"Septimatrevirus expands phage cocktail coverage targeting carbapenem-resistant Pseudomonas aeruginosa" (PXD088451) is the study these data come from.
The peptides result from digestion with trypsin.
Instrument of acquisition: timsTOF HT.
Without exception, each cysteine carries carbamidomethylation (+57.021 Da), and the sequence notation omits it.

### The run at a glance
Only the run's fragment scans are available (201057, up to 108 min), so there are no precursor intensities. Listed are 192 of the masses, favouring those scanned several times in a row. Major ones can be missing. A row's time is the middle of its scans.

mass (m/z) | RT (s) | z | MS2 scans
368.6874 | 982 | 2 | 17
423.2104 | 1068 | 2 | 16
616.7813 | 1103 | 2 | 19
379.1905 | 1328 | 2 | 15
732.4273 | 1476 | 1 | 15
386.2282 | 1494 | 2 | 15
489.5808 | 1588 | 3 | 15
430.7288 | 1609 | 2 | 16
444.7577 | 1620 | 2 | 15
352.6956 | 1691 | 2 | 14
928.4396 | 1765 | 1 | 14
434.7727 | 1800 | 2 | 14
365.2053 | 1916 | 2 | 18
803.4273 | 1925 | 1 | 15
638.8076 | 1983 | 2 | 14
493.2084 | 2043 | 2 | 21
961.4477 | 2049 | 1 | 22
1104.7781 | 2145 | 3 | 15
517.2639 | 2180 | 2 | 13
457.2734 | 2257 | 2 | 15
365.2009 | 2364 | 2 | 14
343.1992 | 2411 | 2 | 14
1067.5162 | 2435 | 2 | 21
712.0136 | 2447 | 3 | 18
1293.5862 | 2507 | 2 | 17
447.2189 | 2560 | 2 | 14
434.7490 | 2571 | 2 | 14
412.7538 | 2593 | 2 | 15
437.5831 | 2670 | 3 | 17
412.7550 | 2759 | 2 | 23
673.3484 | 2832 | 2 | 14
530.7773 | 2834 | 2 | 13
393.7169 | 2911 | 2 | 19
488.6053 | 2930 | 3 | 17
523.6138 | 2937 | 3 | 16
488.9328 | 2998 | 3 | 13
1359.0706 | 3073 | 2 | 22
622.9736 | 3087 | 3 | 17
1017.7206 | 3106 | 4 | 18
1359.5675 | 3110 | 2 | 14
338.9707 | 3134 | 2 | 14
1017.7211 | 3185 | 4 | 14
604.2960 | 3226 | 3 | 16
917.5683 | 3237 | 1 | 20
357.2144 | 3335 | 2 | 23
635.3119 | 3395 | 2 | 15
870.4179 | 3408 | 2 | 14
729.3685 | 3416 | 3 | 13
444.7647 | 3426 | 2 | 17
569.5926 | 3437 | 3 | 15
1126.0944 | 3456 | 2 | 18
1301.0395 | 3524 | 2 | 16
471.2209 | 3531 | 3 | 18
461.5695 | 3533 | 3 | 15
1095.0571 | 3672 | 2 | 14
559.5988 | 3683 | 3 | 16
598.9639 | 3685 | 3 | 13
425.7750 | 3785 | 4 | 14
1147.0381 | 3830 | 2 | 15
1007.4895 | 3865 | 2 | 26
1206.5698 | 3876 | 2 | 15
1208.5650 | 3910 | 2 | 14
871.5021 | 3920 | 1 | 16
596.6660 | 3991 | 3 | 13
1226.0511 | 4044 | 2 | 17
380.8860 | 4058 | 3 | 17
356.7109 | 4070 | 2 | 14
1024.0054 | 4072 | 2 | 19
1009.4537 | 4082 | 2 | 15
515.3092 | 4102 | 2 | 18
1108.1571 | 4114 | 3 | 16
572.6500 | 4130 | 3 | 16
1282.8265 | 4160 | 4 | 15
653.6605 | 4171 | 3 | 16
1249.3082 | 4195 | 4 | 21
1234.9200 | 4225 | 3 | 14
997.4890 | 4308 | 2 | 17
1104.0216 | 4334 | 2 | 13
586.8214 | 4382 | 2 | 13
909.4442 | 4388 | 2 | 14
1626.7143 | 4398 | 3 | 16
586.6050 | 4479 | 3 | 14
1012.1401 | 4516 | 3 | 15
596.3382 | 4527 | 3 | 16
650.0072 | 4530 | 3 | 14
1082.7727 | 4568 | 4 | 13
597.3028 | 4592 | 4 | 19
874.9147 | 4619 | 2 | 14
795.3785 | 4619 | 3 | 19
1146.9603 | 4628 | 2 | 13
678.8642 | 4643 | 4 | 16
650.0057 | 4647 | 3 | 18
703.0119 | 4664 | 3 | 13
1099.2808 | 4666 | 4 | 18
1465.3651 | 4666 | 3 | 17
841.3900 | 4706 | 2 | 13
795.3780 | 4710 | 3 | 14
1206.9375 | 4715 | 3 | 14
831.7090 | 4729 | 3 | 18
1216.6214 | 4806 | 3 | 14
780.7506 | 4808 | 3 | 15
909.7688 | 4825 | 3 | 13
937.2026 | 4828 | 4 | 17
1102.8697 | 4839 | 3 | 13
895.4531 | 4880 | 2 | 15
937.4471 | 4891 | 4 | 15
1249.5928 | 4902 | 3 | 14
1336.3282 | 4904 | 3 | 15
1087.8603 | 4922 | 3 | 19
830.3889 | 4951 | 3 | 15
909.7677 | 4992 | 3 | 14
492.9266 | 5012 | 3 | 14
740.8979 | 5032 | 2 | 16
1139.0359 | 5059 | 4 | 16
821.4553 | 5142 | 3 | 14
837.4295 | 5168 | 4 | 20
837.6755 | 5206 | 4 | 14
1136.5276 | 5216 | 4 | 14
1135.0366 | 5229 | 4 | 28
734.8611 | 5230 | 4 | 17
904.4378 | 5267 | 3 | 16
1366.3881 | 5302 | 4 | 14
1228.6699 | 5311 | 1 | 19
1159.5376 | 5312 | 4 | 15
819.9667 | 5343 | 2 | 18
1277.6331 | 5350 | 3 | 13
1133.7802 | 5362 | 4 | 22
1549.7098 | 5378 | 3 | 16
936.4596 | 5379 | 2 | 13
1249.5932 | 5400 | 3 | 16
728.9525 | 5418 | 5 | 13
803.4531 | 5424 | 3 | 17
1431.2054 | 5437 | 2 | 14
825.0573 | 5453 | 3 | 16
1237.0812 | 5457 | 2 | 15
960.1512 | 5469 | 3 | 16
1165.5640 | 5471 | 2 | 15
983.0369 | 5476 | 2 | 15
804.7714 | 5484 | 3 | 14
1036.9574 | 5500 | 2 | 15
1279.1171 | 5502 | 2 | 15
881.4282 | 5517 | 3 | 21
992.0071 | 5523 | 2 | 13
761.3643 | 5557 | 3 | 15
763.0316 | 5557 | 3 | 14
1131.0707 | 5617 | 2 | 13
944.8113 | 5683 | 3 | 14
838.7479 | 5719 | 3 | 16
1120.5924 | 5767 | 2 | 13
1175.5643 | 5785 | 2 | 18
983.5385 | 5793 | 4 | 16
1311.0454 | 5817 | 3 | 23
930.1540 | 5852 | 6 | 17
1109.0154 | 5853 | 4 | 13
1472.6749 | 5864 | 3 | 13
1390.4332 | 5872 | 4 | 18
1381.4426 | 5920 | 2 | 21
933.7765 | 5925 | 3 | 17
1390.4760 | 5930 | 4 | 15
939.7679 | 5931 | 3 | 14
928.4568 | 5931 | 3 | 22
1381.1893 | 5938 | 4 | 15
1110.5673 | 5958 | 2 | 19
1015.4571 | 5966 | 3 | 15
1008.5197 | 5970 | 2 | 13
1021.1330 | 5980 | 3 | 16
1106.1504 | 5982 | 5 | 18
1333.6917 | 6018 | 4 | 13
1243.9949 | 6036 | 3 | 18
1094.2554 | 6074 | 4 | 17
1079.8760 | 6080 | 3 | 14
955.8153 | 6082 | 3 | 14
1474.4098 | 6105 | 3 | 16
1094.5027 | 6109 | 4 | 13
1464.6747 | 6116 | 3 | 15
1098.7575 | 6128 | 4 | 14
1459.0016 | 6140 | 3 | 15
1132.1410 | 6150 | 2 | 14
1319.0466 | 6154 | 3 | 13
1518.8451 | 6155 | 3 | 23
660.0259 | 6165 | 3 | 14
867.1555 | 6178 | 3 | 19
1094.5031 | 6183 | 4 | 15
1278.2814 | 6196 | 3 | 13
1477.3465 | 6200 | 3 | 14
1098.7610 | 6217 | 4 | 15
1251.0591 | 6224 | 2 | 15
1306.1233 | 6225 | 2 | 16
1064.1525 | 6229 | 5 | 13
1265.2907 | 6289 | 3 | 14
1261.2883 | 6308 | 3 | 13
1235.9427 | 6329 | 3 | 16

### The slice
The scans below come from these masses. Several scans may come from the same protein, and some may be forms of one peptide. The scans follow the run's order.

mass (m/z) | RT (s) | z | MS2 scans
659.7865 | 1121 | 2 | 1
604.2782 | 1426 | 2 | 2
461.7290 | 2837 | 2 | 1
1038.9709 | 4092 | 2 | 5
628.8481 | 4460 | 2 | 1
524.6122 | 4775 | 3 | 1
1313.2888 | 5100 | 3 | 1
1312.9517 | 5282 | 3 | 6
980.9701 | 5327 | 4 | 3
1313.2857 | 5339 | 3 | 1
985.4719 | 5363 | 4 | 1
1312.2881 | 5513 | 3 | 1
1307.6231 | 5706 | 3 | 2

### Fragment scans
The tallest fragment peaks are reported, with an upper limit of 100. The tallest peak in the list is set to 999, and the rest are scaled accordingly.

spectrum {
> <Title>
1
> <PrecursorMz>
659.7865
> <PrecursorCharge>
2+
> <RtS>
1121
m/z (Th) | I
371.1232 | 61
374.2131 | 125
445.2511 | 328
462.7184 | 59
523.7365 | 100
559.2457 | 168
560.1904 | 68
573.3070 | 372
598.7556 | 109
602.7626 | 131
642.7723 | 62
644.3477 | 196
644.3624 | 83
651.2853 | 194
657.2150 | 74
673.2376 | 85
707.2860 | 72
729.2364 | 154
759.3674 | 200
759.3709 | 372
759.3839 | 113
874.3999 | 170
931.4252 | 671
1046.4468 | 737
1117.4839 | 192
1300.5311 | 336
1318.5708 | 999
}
Ions assigned:
374.21: y3 +AQR
445.25: y4 +A
573.31: y5 +Q
644.35: y6 +A
759.37: y7 +D
874.40: y8 +D
931.43: y9 +G
1046.45: y10 +D
1117.48: y11 +A
559.25: y11++
602.76: y12++ +S
560.19: b6
371.12: b4-NH3
657.22: b7-H2O
729.24: b8-NH3
Proposed sequence: NSADGDDAQAAQR
Assignment confidence: 99%

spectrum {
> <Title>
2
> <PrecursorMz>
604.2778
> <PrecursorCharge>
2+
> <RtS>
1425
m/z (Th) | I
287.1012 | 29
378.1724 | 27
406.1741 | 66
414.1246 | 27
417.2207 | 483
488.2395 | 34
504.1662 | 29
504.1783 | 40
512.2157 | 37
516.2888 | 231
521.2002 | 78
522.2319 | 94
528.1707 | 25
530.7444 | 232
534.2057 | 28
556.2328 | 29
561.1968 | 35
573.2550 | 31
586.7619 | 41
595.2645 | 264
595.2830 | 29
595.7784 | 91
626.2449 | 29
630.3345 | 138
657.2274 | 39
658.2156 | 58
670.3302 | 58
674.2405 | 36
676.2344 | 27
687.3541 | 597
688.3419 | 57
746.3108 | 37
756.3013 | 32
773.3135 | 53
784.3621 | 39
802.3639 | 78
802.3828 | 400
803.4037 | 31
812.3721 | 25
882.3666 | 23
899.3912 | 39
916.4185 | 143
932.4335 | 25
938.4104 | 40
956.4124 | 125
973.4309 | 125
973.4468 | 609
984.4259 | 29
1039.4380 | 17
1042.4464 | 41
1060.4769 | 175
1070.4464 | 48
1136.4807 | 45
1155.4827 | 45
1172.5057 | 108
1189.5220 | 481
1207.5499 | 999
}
Ions assigned:
417.22: y3 +NQR
516.29: y4 +V
630.33: y5 +N
687.35: y6 +G
802.38: y7 +D
916.42: y8 +N
973.45: y9 +G
1060.48: y10 +S
530.74: y10++
406.17: b4
521.20: b5 +D
670.33: y6-NH3
784.36: y7-H2O
899.39: y8-NH3
956.41: y9-NH3
522.23: y10-NH3++
504.18: b5-NH3
561.20: b6-NH3
773.31: b8-H2O
595.26: prec-H2O++
1207.55: prec
287.10: GND internal
Proposed sequence: FSGNDGNVNQR
Assignment confidence: 99%

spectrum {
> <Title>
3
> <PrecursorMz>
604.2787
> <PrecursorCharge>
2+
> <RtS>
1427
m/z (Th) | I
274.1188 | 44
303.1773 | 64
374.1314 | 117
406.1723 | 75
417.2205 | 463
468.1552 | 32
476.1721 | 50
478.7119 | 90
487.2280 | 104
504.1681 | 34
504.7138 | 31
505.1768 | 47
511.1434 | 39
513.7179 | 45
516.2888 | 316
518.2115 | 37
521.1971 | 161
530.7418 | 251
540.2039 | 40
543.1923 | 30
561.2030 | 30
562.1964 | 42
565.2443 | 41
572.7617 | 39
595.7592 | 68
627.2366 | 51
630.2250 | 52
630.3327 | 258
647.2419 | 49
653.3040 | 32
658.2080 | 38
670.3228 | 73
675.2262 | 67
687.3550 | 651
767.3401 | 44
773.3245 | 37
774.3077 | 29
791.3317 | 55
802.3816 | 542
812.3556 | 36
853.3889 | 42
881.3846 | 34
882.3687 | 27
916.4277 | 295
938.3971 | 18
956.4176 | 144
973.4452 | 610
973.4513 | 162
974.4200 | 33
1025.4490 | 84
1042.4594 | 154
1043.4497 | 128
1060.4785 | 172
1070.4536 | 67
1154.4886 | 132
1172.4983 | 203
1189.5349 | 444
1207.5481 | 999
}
The same precursor as scan 2 and at about the same time. Shared peaks include scan 2's y4, y5, y6, y7, y8, y9, y10 and y10++.
Ions assigned:
303.18: y2 +QR
417.22: y3 +N
516.29: y4 +V
630.33: y5 +N
687.36: y6 +G
802.38: y7 +D
916.43: y8 +N
973.45: y9 +G
487.23: y9++
1060.48: y10 +S
530.74: y10++
406.17: b4
521.20: b5 +D
791.33: b8 +GNV
670.32: y6-NH3
956.42: y9-NH3
478.71: y9-NH3++
1042.46: y10-H2O
1043.45: y10-NH3
274.12: b3-H2O
504.17: b5-NH3
773.32: b8-H2O
774.31: b8-NH3
595.76: prec-NH3++
1207.55: prec
374.13: SGND internal
Proposed sequence: FSGNDGNVNQR
Assignment confidence: 99%

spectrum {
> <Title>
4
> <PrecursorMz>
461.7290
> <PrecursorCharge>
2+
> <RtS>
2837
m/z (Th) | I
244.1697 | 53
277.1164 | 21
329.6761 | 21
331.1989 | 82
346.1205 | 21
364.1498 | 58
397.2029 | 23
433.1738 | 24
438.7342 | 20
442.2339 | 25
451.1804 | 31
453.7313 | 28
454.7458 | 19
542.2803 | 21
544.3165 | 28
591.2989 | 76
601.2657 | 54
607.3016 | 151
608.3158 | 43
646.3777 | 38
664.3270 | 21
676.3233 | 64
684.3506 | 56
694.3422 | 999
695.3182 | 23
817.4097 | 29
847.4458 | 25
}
Ions assigned:
244.17: y2 +PK
331.20: y3 +S
607.30: y5 +FE
694.34: y6 +S
442.23: y4-H2O
676.32: y6-H2O
277.12: FE internal
364.15: SFE internal
451.18: SFES internal
Proposed sequence: DLSFESPK
Assignment confidence: 95%

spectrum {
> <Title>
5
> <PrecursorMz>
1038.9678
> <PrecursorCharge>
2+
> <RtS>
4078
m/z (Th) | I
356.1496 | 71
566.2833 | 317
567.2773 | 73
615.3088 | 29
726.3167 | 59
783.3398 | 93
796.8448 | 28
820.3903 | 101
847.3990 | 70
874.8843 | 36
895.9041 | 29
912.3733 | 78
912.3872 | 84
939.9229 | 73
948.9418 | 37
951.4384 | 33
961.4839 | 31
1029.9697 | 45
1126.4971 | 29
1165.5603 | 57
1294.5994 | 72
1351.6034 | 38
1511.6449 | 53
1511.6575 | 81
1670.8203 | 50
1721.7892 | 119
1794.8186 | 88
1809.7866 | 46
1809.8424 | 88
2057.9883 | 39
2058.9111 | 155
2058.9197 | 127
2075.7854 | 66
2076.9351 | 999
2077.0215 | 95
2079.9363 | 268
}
Ions assigned:
356.15: y3 +SSY
566.28: y5 +PI
726.32: y6 +C
783.34: y7 +G
912.37: y8 +E
1126.50: y10 +TI
820.39: b7
951.44: b8 +M
1165.56: b10 +TI
1294.60: b11 +E
1351.60: b12 +G
1511.64: b13 +C
1721.79: b15 +PI
895.90: b16-H2O++
939.92: b17-NH3++
1029.97: prec-H2O++
2076.94: prec
Proposed sequence: KIDENGYMTIEGCPISSY
Assignment confidence: 90%

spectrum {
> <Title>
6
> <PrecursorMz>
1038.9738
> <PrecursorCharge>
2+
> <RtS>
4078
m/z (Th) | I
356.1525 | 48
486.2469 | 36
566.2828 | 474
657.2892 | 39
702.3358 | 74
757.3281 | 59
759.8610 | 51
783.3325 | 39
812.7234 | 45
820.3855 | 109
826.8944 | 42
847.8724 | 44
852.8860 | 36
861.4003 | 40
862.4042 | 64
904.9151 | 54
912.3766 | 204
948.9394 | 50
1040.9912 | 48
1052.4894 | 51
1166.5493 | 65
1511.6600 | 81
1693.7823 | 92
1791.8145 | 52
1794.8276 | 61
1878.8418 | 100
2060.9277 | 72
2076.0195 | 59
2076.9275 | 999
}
The same precursor as scan 5 and at about the same time. Recurring here: scan 5's b7, b13, y5, y7 and y8.
Ions assigned:
566.28: y5
783.33: y7 +GC
912.38: y8 +E
820.39: b7
1511.66: b13
861.40: b15++ +PI
904.92: b16++ +S
852.89: b15-NH3++
1791.81: b16-NH3
1878.84: b17-NH3
2076.93: prec
Proposed sequence: KIDENGYMTIEGCPISSY
Assignment confidence: 90%

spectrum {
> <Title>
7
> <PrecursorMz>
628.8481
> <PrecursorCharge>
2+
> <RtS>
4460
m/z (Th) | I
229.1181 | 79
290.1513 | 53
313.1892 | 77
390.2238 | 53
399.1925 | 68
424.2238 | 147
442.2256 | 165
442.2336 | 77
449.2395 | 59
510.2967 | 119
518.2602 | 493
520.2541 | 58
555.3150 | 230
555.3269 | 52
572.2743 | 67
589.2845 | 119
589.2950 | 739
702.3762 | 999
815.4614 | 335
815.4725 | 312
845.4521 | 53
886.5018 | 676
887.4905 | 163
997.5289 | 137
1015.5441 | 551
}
Ions assigned:
290.15: y2 +DR
518.26: y4 +EV
589.30: y5 +A
702.38: y6 +L
815.46: y7 +I
886.50: y8 +A
1015.54: y9 +E
442.23: b5
555.32: b6 +I
572.27: y5-NH3
997.53: y9-H2O
424.22: b5-H2O
229.12: VE internal
Proposed sequence: AAVEAILAEVDR
Assignment confidence: 99%

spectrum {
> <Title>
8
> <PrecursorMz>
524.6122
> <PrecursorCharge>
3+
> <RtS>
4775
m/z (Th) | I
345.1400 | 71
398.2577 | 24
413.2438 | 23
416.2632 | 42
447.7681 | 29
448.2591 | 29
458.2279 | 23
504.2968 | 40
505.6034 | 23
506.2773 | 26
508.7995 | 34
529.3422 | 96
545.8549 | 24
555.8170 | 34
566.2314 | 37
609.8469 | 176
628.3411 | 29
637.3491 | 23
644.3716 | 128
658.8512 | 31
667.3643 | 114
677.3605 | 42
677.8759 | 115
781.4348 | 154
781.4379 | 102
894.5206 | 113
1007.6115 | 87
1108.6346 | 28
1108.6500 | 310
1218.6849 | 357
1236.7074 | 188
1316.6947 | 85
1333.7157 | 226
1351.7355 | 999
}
Ions assigned:
416.26: y4
529.34: y5 +L
644.37: y6 +D
781.43: y7 +H
894.52: y8 +L
447.77: y8++
1007.61: y9 +L
504.30: y9++
1108.65: y10 +T
1236.71: y11 +Q
1351.74: y12 +D
505.60: y13+++ +Y
1218.68: y11-H2O
609.85: y11-H2O++
1333.72: y12-H2O
667.36: y12-H2O++
345.14: DQT internal
458.23: DQTL internal
Proposed sequence: GYDQTLLHDLGLAR
Assignment confidence: 99%

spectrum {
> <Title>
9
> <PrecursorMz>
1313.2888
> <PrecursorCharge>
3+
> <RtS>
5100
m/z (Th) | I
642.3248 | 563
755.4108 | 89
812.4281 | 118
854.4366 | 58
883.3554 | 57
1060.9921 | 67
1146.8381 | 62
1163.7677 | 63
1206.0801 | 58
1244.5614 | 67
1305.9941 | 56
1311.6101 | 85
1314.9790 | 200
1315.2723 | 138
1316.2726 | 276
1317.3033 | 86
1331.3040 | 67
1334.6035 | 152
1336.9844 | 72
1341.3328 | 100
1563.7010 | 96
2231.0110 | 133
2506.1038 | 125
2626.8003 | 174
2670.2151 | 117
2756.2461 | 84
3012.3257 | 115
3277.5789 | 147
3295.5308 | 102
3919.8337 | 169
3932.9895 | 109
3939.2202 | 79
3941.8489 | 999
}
Ions assigned:
642.32: y6
755.41: y7 +L
812.43: y8 +G
2231.01: b20
2506.10: b22 +FQ
2756.25: b24 +YS
3012.33: b27 +AGQ
3295.53: b30 +LGL
1244.56: b22-H2O++
3277.58: b30-H2O
Proposed sequence: KIDENGYM(ox)TIEGCPISSYGVFQYSAGQLGLPGDPTR picked at isotope +1
Assignment confidence: 45%
Next best: KIDEN(deam)GYM(ox)TIEGCPISSYGVFQYSAGQLGLPGDPTR [10%]; something unlisted [45%]

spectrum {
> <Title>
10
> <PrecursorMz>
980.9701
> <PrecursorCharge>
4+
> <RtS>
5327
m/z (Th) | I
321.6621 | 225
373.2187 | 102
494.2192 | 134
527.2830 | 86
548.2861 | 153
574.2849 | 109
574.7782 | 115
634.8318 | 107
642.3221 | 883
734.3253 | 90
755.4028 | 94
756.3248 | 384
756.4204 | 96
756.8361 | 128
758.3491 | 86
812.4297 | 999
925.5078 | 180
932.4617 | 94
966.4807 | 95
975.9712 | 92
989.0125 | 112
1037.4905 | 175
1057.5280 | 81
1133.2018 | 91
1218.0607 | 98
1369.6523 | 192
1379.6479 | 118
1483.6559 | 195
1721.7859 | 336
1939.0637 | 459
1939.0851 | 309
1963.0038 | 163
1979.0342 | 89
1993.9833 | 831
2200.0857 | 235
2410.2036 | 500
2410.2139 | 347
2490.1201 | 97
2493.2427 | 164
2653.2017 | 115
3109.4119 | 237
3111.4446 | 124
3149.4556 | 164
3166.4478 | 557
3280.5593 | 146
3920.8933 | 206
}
Against scan 5, this peptide measures about 1843.93 Da heavier. Shared peaks include scan 5's b15. Shifted by that mass: scan 5's y3 to 2200.09 (y21 here), y5 to 2410.20 (y23 here).
Ions assigned:
373.22: y3 +PTR
642.32: y6 +PGD
321.66: y6++
755.40: y7 +L
812.43: y8 +G
925.51: y9 +L
527.28: y10++ +Q
634.83: y13++ +SAG
2200.09: y21
2410.20: y23 +PI
756.32: b13++
1721.79: b15 +PI
2490.12: b22
2653.20: b23 +Y
3109.41: b28
3166.45: b29 +G
1369.65: y26-H2O++
574.28: b10-H2O++
574.78: b10-NH3++
3149.46: b29-NH3
Proposed sequence: KIDENGYMTIEGCPISSYGVFQYSAGQLGLPGDPTR
Assignment confidence: 90%

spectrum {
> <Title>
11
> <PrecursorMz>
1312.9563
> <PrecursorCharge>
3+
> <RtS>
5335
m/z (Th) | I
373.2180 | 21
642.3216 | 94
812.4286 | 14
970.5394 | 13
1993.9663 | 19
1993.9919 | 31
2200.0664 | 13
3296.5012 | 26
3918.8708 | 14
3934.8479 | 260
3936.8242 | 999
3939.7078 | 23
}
Against scan 10, the neutral mass is about 16.00 Da heavier. The peaks in common include scan 10's y3, y6, y8 and y21.
Ions assigned:
373.22: y3 +PTR
642.32: y6 +PGD
812.43: y8 +GL
2200.07: y21
3936.82: prec
Proposed sequence: KIDENGYM(ox)TIEGCPISSYGVFQYSAGQLGLPGDPTR
Assignment confidence: 60%
Next best: something unlisted [40%]

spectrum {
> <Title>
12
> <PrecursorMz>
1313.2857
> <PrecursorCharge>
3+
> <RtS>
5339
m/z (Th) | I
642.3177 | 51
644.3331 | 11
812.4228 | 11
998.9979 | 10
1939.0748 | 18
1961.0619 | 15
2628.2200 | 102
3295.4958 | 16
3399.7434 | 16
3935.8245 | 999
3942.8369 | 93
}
Ions assigned:
642.32: y6
812.42: y8 +GL
Proposed sequence: KIDEN(deam)GYM(ox)TIEGCPISSYGVFQYSAGQLGLPGDPTR
Assignment confidence: 40%
Next best: KIDENGYM(ox)TIEGCPISSYGVFQYSAGQLGLPGDPTR picked at isotope +1 [10%]; something unlisted [50%]

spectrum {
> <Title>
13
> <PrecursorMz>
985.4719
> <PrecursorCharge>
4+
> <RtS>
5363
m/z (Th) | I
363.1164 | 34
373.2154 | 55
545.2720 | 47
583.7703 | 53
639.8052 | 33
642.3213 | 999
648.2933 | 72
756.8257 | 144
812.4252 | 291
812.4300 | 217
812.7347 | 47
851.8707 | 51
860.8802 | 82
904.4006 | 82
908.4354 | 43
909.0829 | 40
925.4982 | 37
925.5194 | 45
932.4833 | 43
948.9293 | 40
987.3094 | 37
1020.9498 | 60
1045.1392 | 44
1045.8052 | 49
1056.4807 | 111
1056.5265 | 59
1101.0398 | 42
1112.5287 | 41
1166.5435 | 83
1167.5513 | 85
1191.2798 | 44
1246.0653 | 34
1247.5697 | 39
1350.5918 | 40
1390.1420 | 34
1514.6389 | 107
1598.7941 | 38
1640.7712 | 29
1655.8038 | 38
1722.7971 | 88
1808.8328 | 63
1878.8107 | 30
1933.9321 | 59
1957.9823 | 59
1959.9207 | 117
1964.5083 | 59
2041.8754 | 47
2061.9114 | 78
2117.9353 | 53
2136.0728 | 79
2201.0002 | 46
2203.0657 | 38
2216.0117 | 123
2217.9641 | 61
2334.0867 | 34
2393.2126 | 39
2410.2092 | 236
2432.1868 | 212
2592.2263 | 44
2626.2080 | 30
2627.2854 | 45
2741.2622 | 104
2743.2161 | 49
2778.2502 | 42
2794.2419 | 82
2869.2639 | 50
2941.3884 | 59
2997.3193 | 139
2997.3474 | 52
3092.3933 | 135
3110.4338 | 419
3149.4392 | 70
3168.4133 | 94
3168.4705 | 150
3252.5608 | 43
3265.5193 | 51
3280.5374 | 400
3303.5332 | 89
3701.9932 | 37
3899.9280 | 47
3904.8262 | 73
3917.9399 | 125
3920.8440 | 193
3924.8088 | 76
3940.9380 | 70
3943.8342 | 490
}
Ions assigned:
373.22: y3 +PTR
545.27: y5 +GD
642.32: y6 +P
812.43: y8 +GL
925.52: y9 +L
2410.21: y23
2627.29: y25 +GC
3280.54: y30
1640.77: y30++
2393.21: y23-NH3
1350.59: b12-NH3
860.88: b15-NH3++
904.40: b16-NH3++
Proposed sequence: KIDENGYM(ox)TIEGCPISSYGVFQYSAGQLGLPGDPTR picked at isotope +2
Assignment confidence: 40%
Next best: KIDEN(deam)GYM(ox)TIEGCPISSYGVFQYSAGQLGLPGDPTR picked at isotope +1 [15%]; something unlisted [45%]
The 1 Da shift has two readings: isotope or deamidation.

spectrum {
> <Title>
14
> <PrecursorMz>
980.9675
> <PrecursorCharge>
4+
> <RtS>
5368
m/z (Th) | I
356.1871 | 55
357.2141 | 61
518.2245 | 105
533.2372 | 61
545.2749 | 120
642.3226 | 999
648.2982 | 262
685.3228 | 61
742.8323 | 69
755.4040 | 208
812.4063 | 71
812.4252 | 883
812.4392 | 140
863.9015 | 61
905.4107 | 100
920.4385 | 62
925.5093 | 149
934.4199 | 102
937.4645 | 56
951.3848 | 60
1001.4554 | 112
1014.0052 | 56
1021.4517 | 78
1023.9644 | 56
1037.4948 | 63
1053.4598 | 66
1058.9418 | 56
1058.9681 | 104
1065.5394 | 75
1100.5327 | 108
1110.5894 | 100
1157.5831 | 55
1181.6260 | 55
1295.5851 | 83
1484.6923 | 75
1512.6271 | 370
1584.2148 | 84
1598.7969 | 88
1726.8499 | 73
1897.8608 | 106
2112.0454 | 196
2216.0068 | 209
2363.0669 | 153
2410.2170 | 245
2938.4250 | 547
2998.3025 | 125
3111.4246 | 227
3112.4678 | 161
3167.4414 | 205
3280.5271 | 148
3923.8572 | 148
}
The same precursor as scan 10. Recurring here: that scan's y6, y7, y8, y9 and y23.
Ions assigned:
642.32: y6
755.40: y7 +L
812.43: y8 +G
925.51: y9 +L
1110.59: y11 +GQ
1181.63: y12 +A
1100.53: y21++
2410.22: y23 +PI
357.21: b3 +KID
518.22: b9-NH3++
1021.45: b18-NH3++
Proposed sequence: KIDENGYMTIEGCPISSYGVFQYSAGQLGLPGDPTR
Assignment confidence: 90%

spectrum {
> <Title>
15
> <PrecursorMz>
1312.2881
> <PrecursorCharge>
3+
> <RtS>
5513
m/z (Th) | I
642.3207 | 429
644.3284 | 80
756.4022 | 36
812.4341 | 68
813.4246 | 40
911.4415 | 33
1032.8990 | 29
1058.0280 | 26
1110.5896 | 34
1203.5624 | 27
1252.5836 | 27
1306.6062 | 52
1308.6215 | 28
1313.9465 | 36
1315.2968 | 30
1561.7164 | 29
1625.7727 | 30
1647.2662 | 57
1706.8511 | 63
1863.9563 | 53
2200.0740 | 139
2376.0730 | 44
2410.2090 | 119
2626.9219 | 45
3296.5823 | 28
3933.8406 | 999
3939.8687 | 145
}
Ions assigned:
642.32: y6
812.43: y8 +GL
1110.59: y11 +GQL
1706.85: y16
2200.07: y21
2410.21: y23 +PI
1308.62: b11
2376.07: b21
1252.58: b22++ +Q
1647.27: b30++
1306.61: prec-NH3+++
Proposed sequence: KID(me)ENGYMTIEGCPISSYGVFQYSAGQLGLPGDPTR
Assignment confidence: 15%
Next best: KIDE(me)NGYMTIEGCPISSYGVFQYSAGQLGLPGDPTR [10%]; KIDENGYMTIE(me)GCPISSYGVFQYSAGQLGLPGDPTR [10%]; something unlisted [65%]
The site of the modification is ambiguous.

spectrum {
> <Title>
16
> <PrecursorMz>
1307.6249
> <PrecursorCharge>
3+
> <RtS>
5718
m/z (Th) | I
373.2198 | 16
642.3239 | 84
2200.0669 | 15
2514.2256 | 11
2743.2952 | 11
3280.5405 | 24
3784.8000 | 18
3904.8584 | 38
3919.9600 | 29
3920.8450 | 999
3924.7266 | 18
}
Same neutral mass as scan 10, at another charge, but 7 min later. Shared peaks include scan 10's y3, y6 and y21.
Ions assigned:
373.22: y3 +PTR
642.32: y6 +PGD
2200.07: y21
3920.85: prec
Proposed sequence: KIDENGYMTIEGCPISSYGVFQYSAGQLGLPGDPTR
Assignment confidence: 60%
Next best: something unlisted [40%]

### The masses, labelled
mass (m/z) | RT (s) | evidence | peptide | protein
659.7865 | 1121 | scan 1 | NSADGDDAQAAQR | -
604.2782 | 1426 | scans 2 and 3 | FSGNDGNVNQR | -
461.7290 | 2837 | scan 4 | DLSFESPK | -
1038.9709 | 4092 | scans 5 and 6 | KIDENGYMTIEGCPISSY | Virion protein (A0A6M4B745)
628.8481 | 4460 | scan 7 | AAVEAILAEVDR | -
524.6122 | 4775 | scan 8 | GYDQTLLHDLGLAR | -
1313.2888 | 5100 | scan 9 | KIDENGYM(ox)TIEGCPISSYGVFQYSAGQLGLPGDPTR picked at isotope +1 (only a guess) | Virion protein (A0A6M4B745), if the peptide is right
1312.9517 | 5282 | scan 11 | KIDENGYM(ox)TIEGCPISSYGVFQYSAGQLGLPGDPTR (uncertain) | Virion protein (A0A6M4B745), if the peptide is right
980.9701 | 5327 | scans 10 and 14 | KIDENGYMTIEGCPISSYGVFQYSAGQLGLPGDPTR | Virion protein (A0A6M4B745)
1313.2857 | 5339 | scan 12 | KIDEN(deam)GYM(ox)TIEGCPISSYGVFQYSAGQLGLPGDPTR (only a guess) | Virion protein (A0A6M4B745), if the peptide is right
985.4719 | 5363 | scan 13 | KIDENGYM(ox)TIEGCPISSYGVFQYSAGQLGLPGDPTR picked at isotope +2 (only a guess) | Virion protein (A0A6M4B745), if the peptide is right
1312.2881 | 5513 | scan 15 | KID(me)ENGYMTIEGCPISSYGVFQYSAGQLGLPGDPTR (only a guess) | Virion protein (A0A6M4B745), if the peptide is right
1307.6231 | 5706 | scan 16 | KIDENGYMTIEGCPISSYGVFQYSAGQLGLPGDPTR (uncertain) | Virion protein (A0A6M4B745), if the peptide is right

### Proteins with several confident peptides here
- Scans 5, 6, 10 and 14: 2 peptides of Virion protein (A0A6M4B745, Pseudomonas phage Epa15). These scans cover residues 7-42 of its 477 residues. Scans 9, 11, 12, 13, 15 and 16 may belong here too.